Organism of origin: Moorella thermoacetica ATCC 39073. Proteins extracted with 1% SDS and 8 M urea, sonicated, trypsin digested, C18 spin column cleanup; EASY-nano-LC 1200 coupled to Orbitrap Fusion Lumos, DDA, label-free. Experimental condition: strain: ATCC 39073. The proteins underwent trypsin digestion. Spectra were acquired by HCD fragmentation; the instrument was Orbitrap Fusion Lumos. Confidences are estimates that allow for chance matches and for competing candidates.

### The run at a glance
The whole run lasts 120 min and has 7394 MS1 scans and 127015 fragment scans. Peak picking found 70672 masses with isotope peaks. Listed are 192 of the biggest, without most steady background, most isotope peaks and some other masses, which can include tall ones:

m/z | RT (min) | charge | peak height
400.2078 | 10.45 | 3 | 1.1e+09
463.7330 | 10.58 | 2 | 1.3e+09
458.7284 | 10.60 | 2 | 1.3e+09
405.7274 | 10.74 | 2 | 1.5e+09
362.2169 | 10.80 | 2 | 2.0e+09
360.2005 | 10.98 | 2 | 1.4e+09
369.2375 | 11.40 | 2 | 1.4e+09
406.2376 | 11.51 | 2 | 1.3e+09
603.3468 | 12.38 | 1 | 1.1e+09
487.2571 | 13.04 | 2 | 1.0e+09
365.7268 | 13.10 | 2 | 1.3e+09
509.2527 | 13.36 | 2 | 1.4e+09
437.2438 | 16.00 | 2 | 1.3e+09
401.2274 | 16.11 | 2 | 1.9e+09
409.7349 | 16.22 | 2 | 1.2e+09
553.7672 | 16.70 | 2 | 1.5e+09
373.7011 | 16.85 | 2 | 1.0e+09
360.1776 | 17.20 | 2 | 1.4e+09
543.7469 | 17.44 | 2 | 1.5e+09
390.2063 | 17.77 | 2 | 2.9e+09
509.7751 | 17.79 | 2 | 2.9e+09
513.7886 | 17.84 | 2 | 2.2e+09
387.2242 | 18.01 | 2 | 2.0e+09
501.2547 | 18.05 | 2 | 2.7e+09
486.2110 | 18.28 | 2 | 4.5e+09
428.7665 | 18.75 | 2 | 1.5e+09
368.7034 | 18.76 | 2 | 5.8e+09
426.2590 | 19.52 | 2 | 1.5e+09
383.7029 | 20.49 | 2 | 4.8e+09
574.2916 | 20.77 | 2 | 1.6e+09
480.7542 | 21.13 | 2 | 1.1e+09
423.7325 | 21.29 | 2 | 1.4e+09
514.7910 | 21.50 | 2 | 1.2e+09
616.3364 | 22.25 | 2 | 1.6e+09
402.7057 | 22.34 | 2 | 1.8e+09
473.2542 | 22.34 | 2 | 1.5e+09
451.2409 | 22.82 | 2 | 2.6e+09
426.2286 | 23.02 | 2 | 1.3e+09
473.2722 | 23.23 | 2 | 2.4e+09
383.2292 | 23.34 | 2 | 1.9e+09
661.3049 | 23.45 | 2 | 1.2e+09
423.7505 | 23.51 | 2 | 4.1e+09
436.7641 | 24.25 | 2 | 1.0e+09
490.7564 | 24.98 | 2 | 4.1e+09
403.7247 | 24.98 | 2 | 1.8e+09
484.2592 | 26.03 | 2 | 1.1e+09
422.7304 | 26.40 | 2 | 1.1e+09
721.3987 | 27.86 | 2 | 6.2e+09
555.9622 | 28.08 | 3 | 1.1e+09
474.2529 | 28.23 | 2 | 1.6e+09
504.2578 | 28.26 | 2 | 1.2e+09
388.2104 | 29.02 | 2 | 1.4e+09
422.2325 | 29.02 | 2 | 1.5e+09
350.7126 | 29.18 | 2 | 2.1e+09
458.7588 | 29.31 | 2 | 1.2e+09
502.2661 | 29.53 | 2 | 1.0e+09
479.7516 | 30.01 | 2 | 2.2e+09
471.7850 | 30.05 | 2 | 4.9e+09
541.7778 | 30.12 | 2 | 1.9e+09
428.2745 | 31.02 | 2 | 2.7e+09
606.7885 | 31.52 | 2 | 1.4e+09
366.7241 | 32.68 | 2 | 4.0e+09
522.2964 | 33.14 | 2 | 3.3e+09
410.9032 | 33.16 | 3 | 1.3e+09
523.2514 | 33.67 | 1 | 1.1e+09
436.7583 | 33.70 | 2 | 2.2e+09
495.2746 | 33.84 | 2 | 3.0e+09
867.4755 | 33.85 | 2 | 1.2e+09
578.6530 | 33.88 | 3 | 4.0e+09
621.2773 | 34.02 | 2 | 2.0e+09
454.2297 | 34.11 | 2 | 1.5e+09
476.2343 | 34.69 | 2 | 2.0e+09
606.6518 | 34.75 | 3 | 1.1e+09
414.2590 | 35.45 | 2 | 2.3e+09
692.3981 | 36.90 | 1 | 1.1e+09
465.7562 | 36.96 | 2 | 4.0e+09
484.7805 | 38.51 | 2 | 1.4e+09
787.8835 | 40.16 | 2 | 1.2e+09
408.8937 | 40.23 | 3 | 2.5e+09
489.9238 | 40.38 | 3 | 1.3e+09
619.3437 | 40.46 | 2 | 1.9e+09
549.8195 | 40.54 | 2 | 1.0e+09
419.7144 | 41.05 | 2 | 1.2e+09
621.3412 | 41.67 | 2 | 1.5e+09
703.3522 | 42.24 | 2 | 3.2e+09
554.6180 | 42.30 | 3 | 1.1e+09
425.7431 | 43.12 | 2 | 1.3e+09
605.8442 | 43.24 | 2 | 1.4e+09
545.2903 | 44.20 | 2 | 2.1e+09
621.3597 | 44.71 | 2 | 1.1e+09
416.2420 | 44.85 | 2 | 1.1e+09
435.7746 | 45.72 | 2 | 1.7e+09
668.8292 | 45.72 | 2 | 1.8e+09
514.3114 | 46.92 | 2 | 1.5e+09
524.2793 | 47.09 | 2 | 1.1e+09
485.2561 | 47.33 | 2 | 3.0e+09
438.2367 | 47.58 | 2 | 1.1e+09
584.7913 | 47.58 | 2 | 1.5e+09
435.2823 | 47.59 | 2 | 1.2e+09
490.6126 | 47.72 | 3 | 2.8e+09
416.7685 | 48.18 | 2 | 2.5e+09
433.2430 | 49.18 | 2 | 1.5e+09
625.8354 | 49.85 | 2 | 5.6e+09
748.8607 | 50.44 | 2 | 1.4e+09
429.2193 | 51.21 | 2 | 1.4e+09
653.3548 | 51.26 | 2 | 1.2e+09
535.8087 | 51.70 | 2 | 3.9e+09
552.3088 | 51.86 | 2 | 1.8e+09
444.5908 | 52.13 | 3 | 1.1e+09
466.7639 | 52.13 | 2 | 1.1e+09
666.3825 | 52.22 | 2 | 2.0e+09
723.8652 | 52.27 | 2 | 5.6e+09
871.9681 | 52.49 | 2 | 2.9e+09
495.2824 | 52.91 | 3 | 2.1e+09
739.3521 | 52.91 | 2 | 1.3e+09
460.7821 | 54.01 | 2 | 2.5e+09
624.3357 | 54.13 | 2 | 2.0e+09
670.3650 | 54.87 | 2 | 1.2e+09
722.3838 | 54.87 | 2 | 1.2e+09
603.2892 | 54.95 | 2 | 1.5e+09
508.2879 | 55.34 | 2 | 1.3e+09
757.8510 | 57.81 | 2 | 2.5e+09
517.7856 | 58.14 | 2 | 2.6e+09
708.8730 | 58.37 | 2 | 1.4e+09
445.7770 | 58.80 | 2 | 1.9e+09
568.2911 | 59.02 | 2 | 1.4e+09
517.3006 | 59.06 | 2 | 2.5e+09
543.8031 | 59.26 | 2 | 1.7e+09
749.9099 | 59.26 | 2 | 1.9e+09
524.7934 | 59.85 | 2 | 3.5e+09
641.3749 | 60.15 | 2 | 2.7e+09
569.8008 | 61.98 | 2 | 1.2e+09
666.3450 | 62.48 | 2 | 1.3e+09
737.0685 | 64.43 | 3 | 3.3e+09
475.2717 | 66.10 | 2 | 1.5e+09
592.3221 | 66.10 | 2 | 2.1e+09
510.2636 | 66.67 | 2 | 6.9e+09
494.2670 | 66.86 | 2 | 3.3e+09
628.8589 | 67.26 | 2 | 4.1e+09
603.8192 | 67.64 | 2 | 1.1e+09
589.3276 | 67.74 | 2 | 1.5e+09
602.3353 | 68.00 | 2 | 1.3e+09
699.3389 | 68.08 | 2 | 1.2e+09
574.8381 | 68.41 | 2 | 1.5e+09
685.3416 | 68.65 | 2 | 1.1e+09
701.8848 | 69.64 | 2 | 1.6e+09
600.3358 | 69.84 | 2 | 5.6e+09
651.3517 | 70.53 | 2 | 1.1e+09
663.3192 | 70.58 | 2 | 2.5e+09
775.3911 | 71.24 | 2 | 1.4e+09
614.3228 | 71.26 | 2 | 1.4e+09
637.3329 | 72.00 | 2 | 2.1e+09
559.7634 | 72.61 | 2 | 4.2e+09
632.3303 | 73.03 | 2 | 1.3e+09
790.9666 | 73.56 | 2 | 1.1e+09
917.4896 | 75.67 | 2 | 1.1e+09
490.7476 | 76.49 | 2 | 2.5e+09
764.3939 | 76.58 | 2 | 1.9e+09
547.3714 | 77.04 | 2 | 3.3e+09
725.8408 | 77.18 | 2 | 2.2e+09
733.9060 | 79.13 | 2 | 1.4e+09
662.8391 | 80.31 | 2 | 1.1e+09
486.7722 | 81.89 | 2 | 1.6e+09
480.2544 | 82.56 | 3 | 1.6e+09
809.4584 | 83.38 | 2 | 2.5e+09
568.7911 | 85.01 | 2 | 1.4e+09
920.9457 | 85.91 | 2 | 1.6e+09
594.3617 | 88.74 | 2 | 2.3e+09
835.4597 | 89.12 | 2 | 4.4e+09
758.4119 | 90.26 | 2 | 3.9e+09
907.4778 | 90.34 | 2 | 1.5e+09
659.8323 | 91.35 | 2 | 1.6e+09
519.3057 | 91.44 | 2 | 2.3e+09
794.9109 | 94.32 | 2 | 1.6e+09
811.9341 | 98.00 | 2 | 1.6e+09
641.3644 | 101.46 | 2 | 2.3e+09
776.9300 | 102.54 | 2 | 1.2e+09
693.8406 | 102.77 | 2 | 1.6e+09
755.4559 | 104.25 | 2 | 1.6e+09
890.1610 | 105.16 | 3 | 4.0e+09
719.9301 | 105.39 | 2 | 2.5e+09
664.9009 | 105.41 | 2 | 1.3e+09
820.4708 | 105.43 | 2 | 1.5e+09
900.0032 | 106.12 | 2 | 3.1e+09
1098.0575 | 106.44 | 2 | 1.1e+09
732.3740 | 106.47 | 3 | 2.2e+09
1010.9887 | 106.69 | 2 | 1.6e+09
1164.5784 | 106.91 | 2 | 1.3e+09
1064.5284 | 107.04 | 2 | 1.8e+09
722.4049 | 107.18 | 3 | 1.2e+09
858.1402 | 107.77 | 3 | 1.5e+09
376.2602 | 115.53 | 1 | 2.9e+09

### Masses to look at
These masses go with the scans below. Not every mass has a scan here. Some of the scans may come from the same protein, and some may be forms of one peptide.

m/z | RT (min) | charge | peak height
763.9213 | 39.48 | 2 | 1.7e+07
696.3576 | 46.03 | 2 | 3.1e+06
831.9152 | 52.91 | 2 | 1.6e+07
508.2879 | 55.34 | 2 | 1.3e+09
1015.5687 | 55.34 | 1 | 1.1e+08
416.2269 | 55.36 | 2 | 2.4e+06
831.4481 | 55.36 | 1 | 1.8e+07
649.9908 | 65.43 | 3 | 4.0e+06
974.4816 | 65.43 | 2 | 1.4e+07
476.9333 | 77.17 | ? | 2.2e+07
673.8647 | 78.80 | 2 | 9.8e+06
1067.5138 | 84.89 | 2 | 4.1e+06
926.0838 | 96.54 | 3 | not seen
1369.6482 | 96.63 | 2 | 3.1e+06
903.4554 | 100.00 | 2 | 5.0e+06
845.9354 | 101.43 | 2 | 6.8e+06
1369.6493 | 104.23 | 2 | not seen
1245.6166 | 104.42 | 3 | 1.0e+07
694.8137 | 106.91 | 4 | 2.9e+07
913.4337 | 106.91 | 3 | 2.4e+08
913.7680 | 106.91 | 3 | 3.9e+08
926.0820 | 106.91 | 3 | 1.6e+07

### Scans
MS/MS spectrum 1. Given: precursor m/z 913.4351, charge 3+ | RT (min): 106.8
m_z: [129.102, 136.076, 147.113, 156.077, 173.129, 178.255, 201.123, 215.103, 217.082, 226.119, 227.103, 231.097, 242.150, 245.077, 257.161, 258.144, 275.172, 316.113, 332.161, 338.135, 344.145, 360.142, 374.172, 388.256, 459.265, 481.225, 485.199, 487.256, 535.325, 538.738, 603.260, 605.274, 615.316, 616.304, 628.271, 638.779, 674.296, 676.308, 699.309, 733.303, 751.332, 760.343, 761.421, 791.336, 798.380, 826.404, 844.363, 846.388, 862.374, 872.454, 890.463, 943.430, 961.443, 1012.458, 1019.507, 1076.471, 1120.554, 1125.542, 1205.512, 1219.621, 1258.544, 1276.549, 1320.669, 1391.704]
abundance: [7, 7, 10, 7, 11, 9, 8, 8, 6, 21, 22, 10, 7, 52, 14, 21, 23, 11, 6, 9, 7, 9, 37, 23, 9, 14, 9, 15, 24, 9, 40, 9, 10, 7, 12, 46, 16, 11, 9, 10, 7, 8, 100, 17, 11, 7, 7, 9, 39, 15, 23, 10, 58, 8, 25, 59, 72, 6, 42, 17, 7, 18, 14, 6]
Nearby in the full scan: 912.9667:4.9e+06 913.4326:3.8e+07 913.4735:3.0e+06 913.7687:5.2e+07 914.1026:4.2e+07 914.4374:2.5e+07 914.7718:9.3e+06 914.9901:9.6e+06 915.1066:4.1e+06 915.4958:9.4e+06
Candidate peptides:
1. PYASWADAVDEAAATVTEEPEFIQK (45%)
2. YPASWADAVDEAAATVTEEPEFIQK (30%)
3. other (25%)
Two adjacent residues could be the other way round.
Peak annotations for the first candidate: 147.113 y1, 275.172 y2, 388.256 y3, 535.325 y4, 761.421 y6, 890.463 y7, 1019.507 y8, 1120.554 y9, 1219.621 y10, 1320.669 y11, 1391.704 y12, 332.161 b3, 605.274 b5, 676.308 b6, 791.336 b7, 862.374 b8, 961.443 b9, 1076.471 b10, 1205.512 b11, 1276.549 b12, 129.102 y1-H2O, 257.161 y2-H2O, 258.144 y2-NH3, 872.454 y7-H2O, 844.363 b8-H2O, 943.430 b9-H2O, 1258.544 b12-H2O, 173.129 int TV-CO, 201.123 int TV, 215.103 int VD, 217.082 int DE-CO, 227.103 int EP, 231.097 int TE, 242.150 int IQ, 245.077 int DE, 316.113 int DEA, 344.145 int VDE, 360.142 int TEE, 374.172 int PEF, 487.256 int PEFI, 615.316 int PEFIQ, 136.076 imm(Y)

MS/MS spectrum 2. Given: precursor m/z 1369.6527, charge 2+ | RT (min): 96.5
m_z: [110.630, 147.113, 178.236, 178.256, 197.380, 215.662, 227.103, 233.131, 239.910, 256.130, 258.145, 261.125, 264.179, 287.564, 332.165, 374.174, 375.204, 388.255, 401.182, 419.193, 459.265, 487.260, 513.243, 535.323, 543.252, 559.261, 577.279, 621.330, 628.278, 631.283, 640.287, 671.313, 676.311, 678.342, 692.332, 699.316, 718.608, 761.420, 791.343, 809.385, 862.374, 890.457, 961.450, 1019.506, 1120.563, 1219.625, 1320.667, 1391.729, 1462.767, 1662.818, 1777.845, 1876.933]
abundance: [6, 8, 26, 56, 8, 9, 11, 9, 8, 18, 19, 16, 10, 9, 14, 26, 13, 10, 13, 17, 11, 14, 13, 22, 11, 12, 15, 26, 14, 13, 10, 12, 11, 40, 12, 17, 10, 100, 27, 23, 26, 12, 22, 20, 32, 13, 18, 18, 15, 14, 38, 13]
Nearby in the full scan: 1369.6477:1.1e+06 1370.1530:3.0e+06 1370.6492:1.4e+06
Candidate peptides:
1. YPASWADAVDEAAATVTEEPEFIQK (99%)
Peak annotations: 147.113 y1, 388.255 y3, 535.323 y4, 761.420 y6, 890.457 y7, 1019.506 y8, 1120.563 y9, 1219.625 y10, 1320.667 y11, 1391.729 y12, 1462.767 y13, 1662.818 y15, 1777.845 y16, 1876.933 y17, 261.125 b2, 332.165 b3, 419.193 b4, 676.311 b6, 791.343 b7, 862.374 b8, 961.450 b9, 258.145 y2-NH3, 401.182 b4-H2O, 233.131 a2, 227.103 int EP, 256.130 int PAS, 374.174 int PEF, 513.243 int PASWA, 628.278 int PASWAD

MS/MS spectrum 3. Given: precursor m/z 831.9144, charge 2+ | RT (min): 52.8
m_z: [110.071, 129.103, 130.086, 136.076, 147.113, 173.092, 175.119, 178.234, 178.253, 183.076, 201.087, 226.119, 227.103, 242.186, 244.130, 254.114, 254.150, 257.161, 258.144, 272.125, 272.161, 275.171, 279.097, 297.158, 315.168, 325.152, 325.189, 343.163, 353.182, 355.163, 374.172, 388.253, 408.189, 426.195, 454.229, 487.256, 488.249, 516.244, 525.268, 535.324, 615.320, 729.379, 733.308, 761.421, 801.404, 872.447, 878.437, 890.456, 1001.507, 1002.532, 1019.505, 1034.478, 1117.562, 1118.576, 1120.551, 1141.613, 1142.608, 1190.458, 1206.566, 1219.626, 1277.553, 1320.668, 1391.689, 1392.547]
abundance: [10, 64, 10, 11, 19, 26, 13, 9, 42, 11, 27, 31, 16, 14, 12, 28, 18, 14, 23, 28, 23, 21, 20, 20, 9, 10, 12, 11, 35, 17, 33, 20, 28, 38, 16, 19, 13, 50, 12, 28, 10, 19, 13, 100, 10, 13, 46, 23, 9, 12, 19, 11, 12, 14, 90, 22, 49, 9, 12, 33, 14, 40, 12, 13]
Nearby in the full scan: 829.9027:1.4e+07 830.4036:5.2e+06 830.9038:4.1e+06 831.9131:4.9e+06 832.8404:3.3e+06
Compared with scan 2, the neutral mass is about 1075.48 Da lighter. Shared peaks include scan 2's y3, y4, y6, y7, y8, y9, y10 and y11.
Candidate peptides:
1. EAAATVTEEPEFIQK (99%)
Peak annotations: 147.113 y1, 275.171 y2, 388.253 y3, 535.324 y4, 761.421 y6, 890.456 y7, 1019.505 y8, 1120.551 y9, 1219.626 y10, 1320.668 y11, 1391.689 y12, 201.087 b2, 272.125 b3, 343.163 b4, 129.103 y1-H2O, 130.086 y1-NH3, 257.161 y2-H2O, 258.144 y2-NH3, 872.447 y7-H2O, 1001.507 y8-H2O, 183.076 b2-H2O, 254.114 b3-H2O, 325.152 b4-H2O, 426.195 b5-H2O, 525.268 b6-H2O, 173.092 a2, 244.130 a3, 315.168 a4, 227.103 int EP, 254.150 int ATV-H2O, 272.161 int ATV, 374.172 int PEF, 487.256 int PEFI

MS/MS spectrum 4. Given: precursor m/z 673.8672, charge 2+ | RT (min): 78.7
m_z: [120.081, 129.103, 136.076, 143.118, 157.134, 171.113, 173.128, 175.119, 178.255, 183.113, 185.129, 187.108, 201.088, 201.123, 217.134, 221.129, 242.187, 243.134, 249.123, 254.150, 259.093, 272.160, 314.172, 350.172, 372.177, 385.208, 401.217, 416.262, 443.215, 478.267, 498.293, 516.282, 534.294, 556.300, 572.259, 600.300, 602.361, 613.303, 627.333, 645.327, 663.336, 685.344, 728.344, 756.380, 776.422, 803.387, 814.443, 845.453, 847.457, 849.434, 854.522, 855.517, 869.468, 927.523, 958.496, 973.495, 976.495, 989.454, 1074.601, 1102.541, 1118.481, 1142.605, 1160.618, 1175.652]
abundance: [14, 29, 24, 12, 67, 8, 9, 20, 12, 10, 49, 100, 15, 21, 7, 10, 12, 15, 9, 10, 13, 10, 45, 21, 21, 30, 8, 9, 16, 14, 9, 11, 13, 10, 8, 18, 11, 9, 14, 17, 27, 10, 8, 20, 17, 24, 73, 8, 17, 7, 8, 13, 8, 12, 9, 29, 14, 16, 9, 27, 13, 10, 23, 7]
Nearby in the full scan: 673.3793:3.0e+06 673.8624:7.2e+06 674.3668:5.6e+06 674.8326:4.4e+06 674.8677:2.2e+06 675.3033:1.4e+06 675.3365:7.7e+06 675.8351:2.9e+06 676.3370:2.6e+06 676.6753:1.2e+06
Candidate peptides:
1. ALEALEEIKYPA (99%)
Peak annotations: 187.108 y2, 350.172 y3, 478.267 y4, 849.434 y7, 185.129 b2, 314.172 b3, 385.208 b4, 498.293 b5, 627.333 b6, 756.380 b7, 869.468 b8, 1160.618 b10, 1142.605 b10-H2O, 157.134 a2, 372.177 int LEE, 443.215 int EALE, 534.294 int EIKY, 136.076 imm(Y)

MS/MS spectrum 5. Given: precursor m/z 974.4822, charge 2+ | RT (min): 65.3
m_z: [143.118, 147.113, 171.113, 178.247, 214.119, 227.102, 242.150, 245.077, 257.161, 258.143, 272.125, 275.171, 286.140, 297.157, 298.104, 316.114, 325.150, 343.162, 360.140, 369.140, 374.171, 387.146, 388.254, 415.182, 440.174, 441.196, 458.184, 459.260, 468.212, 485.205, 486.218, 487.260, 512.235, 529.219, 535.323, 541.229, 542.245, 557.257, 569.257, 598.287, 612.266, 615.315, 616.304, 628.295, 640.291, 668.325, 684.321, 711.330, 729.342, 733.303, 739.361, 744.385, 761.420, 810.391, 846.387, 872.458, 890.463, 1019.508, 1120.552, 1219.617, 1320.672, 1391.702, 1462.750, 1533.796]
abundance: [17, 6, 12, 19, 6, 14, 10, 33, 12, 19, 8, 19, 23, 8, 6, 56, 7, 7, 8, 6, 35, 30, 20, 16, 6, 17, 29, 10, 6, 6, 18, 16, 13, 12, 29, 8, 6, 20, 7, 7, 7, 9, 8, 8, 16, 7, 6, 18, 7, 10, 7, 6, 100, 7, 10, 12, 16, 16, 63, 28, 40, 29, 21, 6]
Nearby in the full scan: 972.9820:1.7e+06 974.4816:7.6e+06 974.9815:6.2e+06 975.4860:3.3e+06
Compared with scan 3, this peptide measures about 285.14 Da heavier. Shared peaks include scan 3's y4, y6, y7, y8, y9, y10, y11 and y12. Moved by the same mass: that scan's b2 to 486.218 (b5 here), b3 to 557.257 (b6 here), b4 to 628.295 (b7 here).
Candidate peptides:
1. AVDEAAATVTEEPEFIQK (99%)
Peak annotations: 147.113 y1, 275.171 y2, 388.254 y3, 535.323 y4, 761.420 y6, 890.463 y7, 1019.508 y8, 1120.552 y9, 1219.617 y10, 1320.672 y11, 1391.702 y12, 1462.750 y13, 1533.796 y14, 171.113 b2, 286.140 b3, 415.182 b4, 486.218 b5, 557.257 b6, 628.295 b7, 729.342 b8, 257.161 y2-H2O, 744.385 y6-NH3, 872.458 y7-H2O, 468.212 b5-H2O, 711.330 b8-H2O, 810.391 b9-H2O, 143.118 a2, 258.143 a3, 214.119 int AAA, 227.102 int EP, 242.150 int IQ, 245.077 int DE, 272.125 int EAA, 298.104 int DEA-H2O, 316.114 int DEA, 343.162 int EAAA, 360.140 int TEE, 374.171 int PEF, 615.315 int PEFIQ

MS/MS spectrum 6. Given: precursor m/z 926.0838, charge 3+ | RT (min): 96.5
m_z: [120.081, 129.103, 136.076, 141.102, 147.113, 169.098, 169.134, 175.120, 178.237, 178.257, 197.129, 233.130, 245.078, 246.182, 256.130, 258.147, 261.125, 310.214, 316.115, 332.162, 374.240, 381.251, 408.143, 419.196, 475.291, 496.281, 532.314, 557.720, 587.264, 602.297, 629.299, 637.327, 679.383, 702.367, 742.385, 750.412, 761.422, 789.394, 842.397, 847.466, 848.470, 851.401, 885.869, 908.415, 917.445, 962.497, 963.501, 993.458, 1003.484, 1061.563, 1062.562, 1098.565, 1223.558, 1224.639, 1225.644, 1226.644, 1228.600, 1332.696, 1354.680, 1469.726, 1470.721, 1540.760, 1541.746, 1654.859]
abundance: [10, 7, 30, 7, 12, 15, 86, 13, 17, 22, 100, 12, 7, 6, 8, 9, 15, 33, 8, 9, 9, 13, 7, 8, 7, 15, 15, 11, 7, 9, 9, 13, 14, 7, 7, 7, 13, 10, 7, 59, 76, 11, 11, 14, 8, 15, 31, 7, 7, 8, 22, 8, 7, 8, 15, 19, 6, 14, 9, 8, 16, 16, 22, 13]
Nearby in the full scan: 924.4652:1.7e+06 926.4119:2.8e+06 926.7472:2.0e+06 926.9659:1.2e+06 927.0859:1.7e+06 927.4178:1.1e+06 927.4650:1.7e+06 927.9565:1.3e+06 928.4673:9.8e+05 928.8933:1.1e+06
Candidate peptides:
1. YPASWADAVDEAAATVTEEPEFIQK + a calcium ion in place of two protons (+37.947 Da) (site open) (40%)
2. other (60%)
Peak annotations: 147.113 y1, 761.422 y6, 629.299 y10²⁺, 908.415 y16²⁺, 993.458 y18²⁺, 261.125 b2, 332.162 b3, 419.196 b4, 129.103 y1-H2O, 258.147 y2-NH3, 587.264 b5-H2O, 233.130 a2, 120.081 imm(F), 136.076 imm(Y)

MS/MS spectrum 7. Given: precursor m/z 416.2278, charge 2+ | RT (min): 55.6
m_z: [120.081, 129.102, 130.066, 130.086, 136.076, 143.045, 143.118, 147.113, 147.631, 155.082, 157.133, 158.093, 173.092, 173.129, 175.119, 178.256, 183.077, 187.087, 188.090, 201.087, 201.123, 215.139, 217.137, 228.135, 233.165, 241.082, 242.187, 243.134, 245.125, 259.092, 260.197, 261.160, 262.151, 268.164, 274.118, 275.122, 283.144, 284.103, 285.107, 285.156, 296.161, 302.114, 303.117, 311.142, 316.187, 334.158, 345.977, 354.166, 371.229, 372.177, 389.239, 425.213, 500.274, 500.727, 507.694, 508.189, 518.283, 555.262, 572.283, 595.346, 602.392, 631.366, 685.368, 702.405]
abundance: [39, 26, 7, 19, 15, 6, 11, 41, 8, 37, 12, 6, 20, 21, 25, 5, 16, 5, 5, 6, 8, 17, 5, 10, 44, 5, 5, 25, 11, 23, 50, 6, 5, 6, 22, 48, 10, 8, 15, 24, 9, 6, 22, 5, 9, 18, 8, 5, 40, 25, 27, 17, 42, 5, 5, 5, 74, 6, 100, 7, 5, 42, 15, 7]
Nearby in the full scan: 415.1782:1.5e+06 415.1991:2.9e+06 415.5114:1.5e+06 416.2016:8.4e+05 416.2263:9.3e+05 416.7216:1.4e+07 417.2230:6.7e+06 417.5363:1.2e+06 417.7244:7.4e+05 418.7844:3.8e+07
Candidate peptides:
1. EALEEIK (99%)
Peak annotations: 147.113 y1, 260.197 y2, 389.239 y3, 518.283 y4, 631.366 y5, 316.187 y5²⁺, 702.405 y6, 201.087 b2, 129.102 y1-H2O, 130.086 y1-NH3, 242.187 y2-H2O, 371.229 y3-H2O, 500.274 y4-H2O, 183.077 b2-H2O, 296.161 b3-H2O, 173.092 a2, 354.166 int LEE-H2O, 372.177 int LEE

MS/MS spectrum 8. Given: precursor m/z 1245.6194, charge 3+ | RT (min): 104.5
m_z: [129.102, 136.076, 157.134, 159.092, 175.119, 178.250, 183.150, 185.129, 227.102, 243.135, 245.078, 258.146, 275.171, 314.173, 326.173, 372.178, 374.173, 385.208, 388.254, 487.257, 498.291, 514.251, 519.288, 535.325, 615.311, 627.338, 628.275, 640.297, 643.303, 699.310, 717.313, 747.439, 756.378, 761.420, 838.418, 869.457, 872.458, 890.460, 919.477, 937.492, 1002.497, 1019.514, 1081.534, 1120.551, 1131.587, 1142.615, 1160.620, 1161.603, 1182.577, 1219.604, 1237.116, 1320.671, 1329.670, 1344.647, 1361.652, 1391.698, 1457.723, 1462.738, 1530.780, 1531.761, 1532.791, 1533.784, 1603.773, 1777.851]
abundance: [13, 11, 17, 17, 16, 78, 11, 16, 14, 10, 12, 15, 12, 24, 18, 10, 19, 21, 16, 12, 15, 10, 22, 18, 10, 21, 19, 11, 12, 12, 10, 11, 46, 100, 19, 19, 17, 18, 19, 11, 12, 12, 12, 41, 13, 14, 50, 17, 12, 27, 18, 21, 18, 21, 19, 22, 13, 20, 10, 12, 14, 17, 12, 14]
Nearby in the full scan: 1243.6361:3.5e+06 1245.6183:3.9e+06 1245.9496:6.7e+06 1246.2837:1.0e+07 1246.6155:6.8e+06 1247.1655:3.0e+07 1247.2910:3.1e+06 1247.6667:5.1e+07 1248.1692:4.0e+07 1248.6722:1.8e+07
Compared with scan 2, this peptide measures about 996.55 Da heavier. The peaks in common include that scan's y7, y8, y9, y10, y11, y12, y13 and y16.
Candidate peptides:
1. ALEALEEIKYPASWADAVDEAAATVTEEPEFIQK (99%)
Peak annotations: 275.171 y2, 388.254 y3, 535.325 y4, 761.420 y6, 890.460 y7, 1019.514 y8, 1120.551 y9, 1219.604 y10, 1320.671 y11, 1391.698 y12, 1462.738 y13, 1533.784 y14, 1777.851 y16, 185.129 b2, 314.173 b3, 385.208 b4, 498.291 b5, 627.338 b6, 756.378 b7, 869.457 b8, 1160.620 b10, 129.102 y1-H2O, 258.146 y2-NH3, 872.458 y7-H2O, 1142.615 b10-H2O, 157.134 a2, 227.102 int EP, 243.135 int LE, 245.078 int DE, 372.178 int LEE, 374.173 int PEF, 487.257 int PEFI, 615.311 int PEFIQ, 628.275 int PASWAD, 136.076 imm(Y), 159.092 imm(W)

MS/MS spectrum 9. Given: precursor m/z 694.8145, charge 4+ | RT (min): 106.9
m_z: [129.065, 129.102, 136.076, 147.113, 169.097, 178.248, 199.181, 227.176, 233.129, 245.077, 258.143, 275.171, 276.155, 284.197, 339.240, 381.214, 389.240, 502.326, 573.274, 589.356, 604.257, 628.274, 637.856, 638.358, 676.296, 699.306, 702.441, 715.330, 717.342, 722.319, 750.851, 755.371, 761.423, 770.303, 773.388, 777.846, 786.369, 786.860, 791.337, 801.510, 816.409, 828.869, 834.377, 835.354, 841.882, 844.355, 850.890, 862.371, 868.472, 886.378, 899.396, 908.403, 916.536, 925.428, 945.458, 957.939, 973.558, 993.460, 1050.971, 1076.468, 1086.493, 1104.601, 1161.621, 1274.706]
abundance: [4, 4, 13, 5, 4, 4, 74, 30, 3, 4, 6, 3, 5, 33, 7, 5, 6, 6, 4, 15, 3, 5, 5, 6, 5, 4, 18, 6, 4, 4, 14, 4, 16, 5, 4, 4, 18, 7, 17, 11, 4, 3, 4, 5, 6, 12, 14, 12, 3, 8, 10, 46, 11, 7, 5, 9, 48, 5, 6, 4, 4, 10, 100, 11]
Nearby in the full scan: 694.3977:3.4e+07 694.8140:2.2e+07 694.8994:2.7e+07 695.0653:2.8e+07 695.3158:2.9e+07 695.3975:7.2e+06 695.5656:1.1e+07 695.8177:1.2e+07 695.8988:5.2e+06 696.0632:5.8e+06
Relative to scan 2, this peptide measures about 37.94 Da heavier. Shared peaks include that scan's b7, b8, y1 and y6.
Candidate peptides:
1. YPASWADAVDEAAATVTEEPEFIQK plus a calcium ion in place of two protons (+37.947 Da), site not determined (90%)
Peak annotations: 147.113 y1, 275.171 y2, 761.423 y6, 381.214 y6²⁺, 715.330 y12²⁺, 750.851 y13²⁺, 786.369 y14²⁺, 850.890 y15²⁺, 908.403 y16²⁺, 957.939 y17²⁺, 993.460 y18²⁺, 1050.971 y19²⁺, 1086.493 y20²⁺, 791.337 b7, 862.371 b8, 1076.468 b10, 129.102 y1-H2O, 258.143 y2-NH3, 841.882 y15-H2O²⁺, 899.396 y16-H2O²⁺, 233.129 a2, 834.377 a8, 628.274 int PASWAD, 136.076 imm(Y)

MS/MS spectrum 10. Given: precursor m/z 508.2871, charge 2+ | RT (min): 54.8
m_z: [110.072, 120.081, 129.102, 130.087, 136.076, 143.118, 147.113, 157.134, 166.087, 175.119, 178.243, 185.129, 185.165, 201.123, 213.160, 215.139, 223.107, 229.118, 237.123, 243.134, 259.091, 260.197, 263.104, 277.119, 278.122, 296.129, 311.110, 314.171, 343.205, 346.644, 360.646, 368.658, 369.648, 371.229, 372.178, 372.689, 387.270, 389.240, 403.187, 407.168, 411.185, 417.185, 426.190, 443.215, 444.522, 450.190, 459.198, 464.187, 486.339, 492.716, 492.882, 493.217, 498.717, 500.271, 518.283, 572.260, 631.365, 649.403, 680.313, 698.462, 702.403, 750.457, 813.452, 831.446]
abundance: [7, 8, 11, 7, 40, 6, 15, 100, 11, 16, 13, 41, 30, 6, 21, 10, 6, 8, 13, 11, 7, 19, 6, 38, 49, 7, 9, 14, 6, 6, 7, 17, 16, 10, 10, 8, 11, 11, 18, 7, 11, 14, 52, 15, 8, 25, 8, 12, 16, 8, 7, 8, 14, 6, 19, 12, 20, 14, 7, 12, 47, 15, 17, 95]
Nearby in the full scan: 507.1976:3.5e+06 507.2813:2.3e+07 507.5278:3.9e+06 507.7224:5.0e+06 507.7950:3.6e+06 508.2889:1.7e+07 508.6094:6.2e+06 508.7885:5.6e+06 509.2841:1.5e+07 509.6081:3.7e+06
Against scan 7, this peptide measures about 184.12 Da heavier. The two peak together, so the shorter may have broken off the longer in the ion source. Shared peaks include scan 7's y1, y2, y3, y4, y5 and y6.
Candidate peptides:
1. ALEALEEIK (99%)
Peak annotations: 147.113 y1, 260.197 y2, 389.240 y3, 518.283 y4, 631.365 y5, 702.403 y6, 831.446 y7, 185.129 b2, 314.171 b3, 129.102 y1-H2O, 130.087 y1-NH3, 371.229 y3-H2O, 500.271 y4-H2O, 157.134 a2, 372.178 int LEE, 443.215 int EALE
Probably mixed in: HKDDIYTYVVLR [z=3] - 175.119 y1, 387.270 y3, 486.339 y4, 649.403 y5, 750.457 y6

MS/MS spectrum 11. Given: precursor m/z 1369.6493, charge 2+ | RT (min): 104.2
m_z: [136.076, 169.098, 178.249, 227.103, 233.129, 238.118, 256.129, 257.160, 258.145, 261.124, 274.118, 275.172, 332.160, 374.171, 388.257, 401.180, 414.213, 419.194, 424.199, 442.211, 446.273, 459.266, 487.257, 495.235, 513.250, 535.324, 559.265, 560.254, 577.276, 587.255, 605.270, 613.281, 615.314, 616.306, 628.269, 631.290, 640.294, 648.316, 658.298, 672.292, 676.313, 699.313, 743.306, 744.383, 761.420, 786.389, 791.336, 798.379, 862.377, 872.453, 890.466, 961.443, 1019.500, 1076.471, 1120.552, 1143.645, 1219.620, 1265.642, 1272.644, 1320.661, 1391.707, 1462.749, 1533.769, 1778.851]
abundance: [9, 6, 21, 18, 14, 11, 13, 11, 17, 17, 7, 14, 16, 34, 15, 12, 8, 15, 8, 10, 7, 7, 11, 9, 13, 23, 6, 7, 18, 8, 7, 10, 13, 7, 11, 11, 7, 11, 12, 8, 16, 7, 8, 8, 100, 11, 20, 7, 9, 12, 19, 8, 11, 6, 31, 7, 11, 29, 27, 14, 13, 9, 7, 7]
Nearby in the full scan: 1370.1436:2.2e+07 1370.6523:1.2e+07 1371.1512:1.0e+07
The same precursor as scan 2, but 8 min later. Recurring here: scan 2's y6, y7, y8, y9, y10, y11, y12 and y13.
Candidate peptides:
1. YPASWADAVDEAAATVTEEPEFIQK (99%)
Peak annotations: 275.172 y2, 388.257 y3, 535.324 y4, 761.420 y6, 890.466 y7, 1019.500 y8, 1120.552 y9, 1219.620 y10, 1320.661 y11, 1391.707 y12, 1462.749 y13, 1533.769 y14, 261.124 b2, 332.160 b3, 419.194 b4, 605.270 b5, 676.313 b6, 791.336 b7, 862.377 b8, 961.443 b9, 1076.471 b10, 257.160 y2-H2O, 258.145 y2-NH3, 872.453 y7-H2O, 401.180 b4-H2O, 587.255 b5-H2O, 658.298 b6-H2O, 233.129 a2, 577.276 a5, 648.316 a6, 169.098 int PA, 227.103 int EP, 238.118 int PAS-H2O, 256.129 int PAS, 274.118 int SW, 374.171 int PEF, 442.211 int PASW, 487.257 int PEFI, 513.250 int PASWA, 615.314 int PEFIQ, 628.269 int PASWAD, 136.076 imm(Y)

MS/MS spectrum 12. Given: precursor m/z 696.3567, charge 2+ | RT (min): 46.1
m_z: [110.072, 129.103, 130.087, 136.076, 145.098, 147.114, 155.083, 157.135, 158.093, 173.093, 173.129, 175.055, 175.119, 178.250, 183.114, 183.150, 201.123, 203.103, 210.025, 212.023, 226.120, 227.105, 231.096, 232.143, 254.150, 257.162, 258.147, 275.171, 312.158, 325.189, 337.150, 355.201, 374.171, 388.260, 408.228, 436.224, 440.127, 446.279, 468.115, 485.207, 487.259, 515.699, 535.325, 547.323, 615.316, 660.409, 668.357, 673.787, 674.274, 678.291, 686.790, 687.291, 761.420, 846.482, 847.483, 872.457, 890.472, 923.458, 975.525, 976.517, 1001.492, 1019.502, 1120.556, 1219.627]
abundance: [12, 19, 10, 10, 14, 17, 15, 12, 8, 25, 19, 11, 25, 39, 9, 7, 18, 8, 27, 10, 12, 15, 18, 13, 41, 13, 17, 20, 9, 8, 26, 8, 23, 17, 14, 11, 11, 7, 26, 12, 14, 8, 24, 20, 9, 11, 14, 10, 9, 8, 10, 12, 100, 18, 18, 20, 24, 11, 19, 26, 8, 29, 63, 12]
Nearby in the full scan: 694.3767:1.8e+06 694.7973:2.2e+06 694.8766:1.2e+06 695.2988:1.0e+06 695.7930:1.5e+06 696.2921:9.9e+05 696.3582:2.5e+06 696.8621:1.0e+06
Relative to scan 3, this peptide measures about 271.12 Da lighter. Shared peaks include scan 3's y2, y3, y4, y6, y7, y8, y9 and y10.
Candidate peptides:
1. ATVTEEPEFIQK (99%)
Peak annotations: 147.114 y1, 275.171 y2, 388.260 y3, 535.325 y4, 761.420 y6, 890.472 y7, 1019.502 y8, 1120.556 y9, 1219.627 y10, 173.093 b2, 129.103 y1-H2O, 130.087 y1-NH3, 257.162 y2-H2O, 258.147 y2-NH3, 872.457 y7-H2O, 1001.492 y8-H2O, 155.083 b2-H2O, 254.150 b3-H2O, 355.201 b4-H2O, 145.098 a2, 173.129 int TV-CO, 183.114 int TV-H2O, 201.123 int TV, 203.103 int TE-CO, 227.105 int EP, 231.096 int TE, 374.171 int PEF, 487.259 int PEFI, 615.316 int PEFIQ

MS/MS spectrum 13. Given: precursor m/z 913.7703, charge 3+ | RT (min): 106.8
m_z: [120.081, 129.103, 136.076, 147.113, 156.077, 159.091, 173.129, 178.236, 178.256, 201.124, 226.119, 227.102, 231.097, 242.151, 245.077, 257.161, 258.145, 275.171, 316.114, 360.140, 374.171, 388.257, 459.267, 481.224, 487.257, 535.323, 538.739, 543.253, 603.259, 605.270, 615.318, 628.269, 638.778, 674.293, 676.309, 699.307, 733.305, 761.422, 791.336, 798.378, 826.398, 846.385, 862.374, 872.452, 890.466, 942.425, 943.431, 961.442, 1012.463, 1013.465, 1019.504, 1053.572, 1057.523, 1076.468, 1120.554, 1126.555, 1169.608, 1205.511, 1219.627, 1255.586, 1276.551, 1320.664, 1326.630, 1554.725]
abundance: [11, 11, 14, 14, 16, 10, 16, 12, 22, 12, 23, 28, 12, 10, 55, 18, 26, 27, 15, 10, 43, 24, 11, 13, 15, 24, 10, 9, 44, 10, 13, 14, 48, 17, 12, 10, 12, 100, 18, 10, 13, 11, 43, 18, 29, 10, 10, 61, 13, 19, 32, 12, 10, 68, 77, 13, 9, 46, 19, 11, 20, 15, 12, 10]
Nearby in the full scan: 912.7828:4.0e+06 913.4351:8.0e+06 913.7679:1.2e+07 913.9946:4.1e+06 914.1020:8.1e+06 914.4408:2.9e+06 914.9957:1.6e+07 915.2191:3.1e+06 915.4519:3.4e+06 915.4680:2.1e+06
Candidate peptides:
1. YPASWADAVDEAAATVTEEPEFIQK picked at isotope +1 (60%)
2. PYASWADAVDEAAATVTEEPEFIQK picked at isotope +1 (35%)
Two adjacent residues could be the other way round.
Peak annotations for the first candidate: 147.113 y1, 275.171 y2, 388.257 y3, 535.323 y4, 761.422 y6, 890.466 y7, 1019.504 y8, 1120.554 y9, 1219.627 y10, 1320.664 y11, 605.270 b5, 676.309 b6, 791.336 b7, 862.374 b8, 961.442 b9, 1076.468 b10, 1205.511 b11, 1276.551 b12, 129.103 y1-H2O, 257.161 y2-H2O, 258.145 y2-NH3, 872.452 y7-H2O, 943.431 b9-H2O, 173.129 int TV-CO, 201.124 int TV, 227.102 int EP, 231.097 int TE, 242.151 int IQ, 245.077 int DE, 316.114 int DEA, 360.140 int TEE, 374.171 int PEF, 487.257 int PEFI, 615.318 int PEFIQ, 628.269 int PASWAD, 120.081 imm(F), 136.076 imm(Y), 159.091 imm(W)

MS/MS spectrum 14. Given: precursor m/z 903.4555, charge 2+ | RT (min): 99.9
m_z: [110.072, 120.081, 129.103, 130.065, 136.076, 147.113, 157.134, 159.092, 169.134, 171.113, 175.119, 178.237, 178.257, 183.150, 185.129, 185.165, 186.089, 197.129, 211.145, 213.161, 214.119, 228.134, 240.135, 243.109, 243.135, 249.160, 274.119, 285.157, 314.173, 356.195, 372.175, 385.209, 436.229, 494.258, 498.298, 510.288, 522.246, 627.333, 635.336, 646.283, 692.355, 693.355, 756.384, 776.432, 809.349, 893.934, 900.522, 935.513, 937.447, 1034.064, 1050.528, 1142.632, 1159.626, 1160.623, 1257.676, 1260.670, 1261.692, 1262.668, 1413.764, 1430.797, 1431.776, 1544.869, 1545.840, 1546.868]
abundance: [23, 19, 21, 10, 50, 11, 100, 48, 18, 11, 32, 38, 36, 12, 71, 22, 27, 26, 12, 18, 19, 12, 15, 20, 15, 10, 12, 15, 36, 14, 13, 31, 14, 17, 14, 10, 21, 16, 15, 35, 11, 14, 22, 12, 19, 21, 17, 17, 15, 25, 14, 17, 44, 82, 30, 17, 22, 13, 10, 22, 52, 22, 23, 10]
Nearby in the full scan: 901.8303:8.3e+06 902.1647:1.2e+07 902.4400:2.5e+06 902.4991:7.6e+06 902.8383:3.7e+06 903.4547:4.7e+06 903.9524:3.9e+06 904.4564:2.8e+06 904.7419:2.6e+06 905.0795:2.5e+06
Relative to scan 4, this peptide measures about 459.18 Da heavier. The peaks in common include that scan's b2, b3, b4, b5, b6, b7 and b10. Shifted by that mass: that scan's y2 to 646.283 (y6 here), y3 to 809.349 (y7 here), y4 to 937.447 (y8 here).
Candidate peptides:
1. ALEALEEIKYPASWAD (99%)
Peak annotations: 646.283 y6, 809.349 y7, 937.447 y8, 1050.528 y9, 185.129 b2, 314.173 b3, 385.209 b4, 498.298 b5, 627.333 b6, 756.384 b7, 1160.623 b10, 1257.676 b11, 157.134 a2, 372.175 int LEE, 136.076 imm(Y), 159.092 imm(W)

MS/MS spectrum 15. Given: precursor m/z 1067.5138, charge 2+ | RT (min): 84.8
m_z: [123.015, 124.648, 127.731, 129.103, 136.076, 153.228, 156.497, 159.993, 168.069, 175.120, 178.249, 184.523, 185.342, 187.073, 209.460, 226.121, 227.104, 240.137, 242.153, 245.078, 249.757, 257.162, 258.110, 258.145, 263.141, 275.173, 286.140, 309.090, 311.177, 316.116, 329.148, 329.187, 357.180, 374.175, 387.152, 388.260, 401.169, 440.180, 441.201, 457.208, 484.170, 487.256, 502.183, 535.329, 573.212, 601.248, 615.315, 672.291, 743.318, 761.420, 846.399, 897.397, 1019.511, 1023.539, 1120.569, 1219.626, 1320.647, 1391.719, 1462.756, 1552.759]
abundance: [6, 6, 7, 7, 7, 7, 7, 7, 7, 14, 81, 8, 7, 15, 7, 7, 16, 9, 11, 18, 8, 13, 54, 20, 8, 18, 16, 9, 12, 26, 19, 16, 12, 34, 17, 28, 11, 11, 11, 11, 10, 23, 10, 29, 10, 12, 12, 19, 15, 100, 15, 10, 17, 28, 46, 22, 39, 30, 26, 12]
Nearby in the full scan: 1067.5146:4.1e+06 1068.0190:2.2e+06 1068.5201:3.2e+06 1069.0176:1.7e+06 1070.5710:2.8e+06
Against scan 5, the neutral mass is about 186.06 Da heavier. Recurring here: that scan's y3, y4, y6, y8, y9, y10, y12 and y13. Moved by the same mass: scan 5's b2 to 357.180 (b4 here), b4 to 601.248 (b6 here), b5 to 672.291 (b7 here), b6 to 743.318 (b8 here).
Candidate peptides:
1. ADAVDEAAATVTEEPEFIQK (99%)
Peak annotations: 275.173 y2, 388.260 y3, 535.329 y4, 761.420 y6, 1019.511 y8, 1120.569 y9, 1219.626 y10, 1391.719 y12, 1462.756 y13, 187.073 b2, 258.110 b3, 357.180 b4, 601.248 b6, 672.291 b7, 743.318 b8, 129.103 y1-H2O, 257.162 y2-H2O, 258.145 y2-NH3, 897.397 b10-H2O, 227.104 int EP, 242.153 int IQ, 245.078 int DE, 286.140 int DAV, 316.116 int DEA, 374.175 int PEF, 387.152 int DEAA, 401.169 int DAVD, 487.256 int PEFI, 615.315 int PEFIQ

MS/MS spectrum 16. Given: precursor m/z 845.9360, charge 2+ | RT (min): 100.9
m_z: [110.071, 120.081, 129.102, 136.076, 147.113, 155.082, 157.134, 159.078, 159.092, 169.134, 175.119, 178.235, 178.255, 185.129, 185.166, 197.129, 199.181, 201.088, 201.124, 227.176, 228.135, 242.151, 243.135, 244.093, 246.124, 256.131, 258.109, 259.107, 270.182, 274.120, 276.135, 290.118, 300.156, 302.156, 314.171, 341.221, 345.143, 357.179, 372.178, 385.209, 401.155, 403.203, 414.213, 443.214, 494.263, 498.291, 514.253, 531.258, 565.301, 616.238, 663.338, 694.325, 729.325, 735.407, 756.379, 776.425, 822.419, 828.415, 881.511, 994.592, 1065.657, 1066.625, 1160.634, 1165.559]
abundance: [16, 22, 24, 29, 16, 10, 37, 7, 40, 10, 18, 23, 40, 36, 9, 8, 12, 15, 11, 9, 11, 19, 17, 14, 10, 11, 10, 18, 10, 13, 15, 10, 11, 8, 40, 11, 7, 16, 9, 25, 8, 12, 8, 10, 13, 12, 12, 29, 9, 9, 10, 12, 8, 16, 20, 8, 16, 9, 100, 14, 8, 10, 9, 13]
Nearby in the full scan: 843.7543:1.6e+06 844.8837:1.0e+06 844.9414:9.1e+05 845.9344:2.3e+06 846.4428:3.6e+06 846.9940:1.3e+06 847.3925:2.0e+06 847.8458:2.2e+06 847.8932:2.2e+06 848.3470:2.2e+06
Relative to scan 14, the neutral mass is about 115.04 Da lighter. Shared peaks include that scan's b2, b3, b4, b5, b7 and b10. Moved by the same mass: scan 14's y6 to 531.258 (y5 here), y7 to 694.325 (y6 here), y8 to 822.419 (y7 here).
Candidate peptides:
1. ALEALEEIKYPASWA (99%)
Peak annotations: 276.135 y2, 531.258 y5, 694.325 y6, 822.419 y7, 185.129 b2, 314.171 b3, 385.209 b4, 498.291 b5, 756.379 b7, 1160.634 b10, 403.203 y7-NH3²⁺, 157.134 a2, 256.131 int PAS, 372.178 int LEE, 443.214 int EALE, 136.076 imm(Y), 159.092 imm(W)

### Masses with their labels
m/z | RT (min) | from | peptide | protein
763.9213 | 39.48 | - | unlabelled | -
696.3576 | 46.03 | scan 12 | ATVTEEPEFIQK | Moth_0064
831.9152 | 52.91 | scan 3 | EAAATVTEEPEFIQK | Moth_0064
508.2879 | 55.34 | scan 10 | ALEALEEIK | Moth_0064
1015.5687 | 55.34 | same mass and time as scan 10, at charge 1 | ALEALEEIK | Moth_0064
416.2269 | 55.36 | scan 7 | EALEEIK | Moth_0064
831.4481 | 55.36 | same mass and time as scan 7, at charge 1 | EALEEIK | Moth_0064
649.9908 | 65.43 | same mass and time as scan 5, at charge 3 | AVDEAAATVTEEPEFIQK | Moth_0064
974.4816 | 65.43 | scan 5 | AVDEAAATVTEEPEFIQK | Moth_0064
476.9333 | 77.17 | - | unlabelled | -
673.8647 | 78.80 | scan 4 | ALEALEEIKYPA | Moth_0064
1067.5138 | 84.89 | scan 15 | ADAVDEAAATVTEEPEFIQK | Moth_0064
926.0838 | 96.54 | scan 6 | YPASWADAVDEAAATVTEEPEFIQK, carrying a calcium ion in place of two protons (+37.947 Da) at an undetermined site (only a guess) | Moth_0064, if the peptide is right
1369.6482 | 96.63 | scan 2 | YPASWADAVDEAAATVTEEPEFIQK | Moth_0064
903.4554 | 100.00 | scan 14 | ALEALEEIKYPASWAD | Moth_0064
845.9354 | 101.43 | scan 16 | ALEALEEIKYPASWA | Moth_0064
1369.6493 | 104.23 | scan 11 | YPASWADAVDEAAATVTEEPEFIQK | Moth_0064
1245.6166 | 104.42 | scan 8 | ALEALEEIKYPASWADAVDEAAATVTEEPEFIQK | Moth_0064
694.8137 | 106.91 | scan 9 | YPASWADAVDEAAATVTEEPEFIQK with a calcium ion in place of two protons (+37.947 Da) (unlocalised) | Moth_0064
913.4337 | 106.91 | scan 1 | PYASWADAVDEAAATVTEEPEFIQK (only a guess) | -
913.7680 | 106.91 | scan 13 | YPASWADAVDEAAATVTEEPEFIQK picked at isotope +1 (uncertain) | Moth_0064, if the peptide is right
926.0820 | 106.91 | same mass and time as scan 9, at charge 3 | YPASWADAVDEAAATVTEEPEFIQK, carrying a calcium ion in place of two protons (+37.947 Da) at an undetermined site | Moth_0064

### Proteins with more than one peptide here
- Scans 2, 3, 4, 5, 7, 8, 9, 10, 11, 12, 14, 15 and 16: 11 peptides of Pyruvate:ferredoxin oxidoreductase (Moth_0064, Q2RMD6). These scans cover residues 605-638 of its 1171 residues. Scans 6 and 13 may belong here too.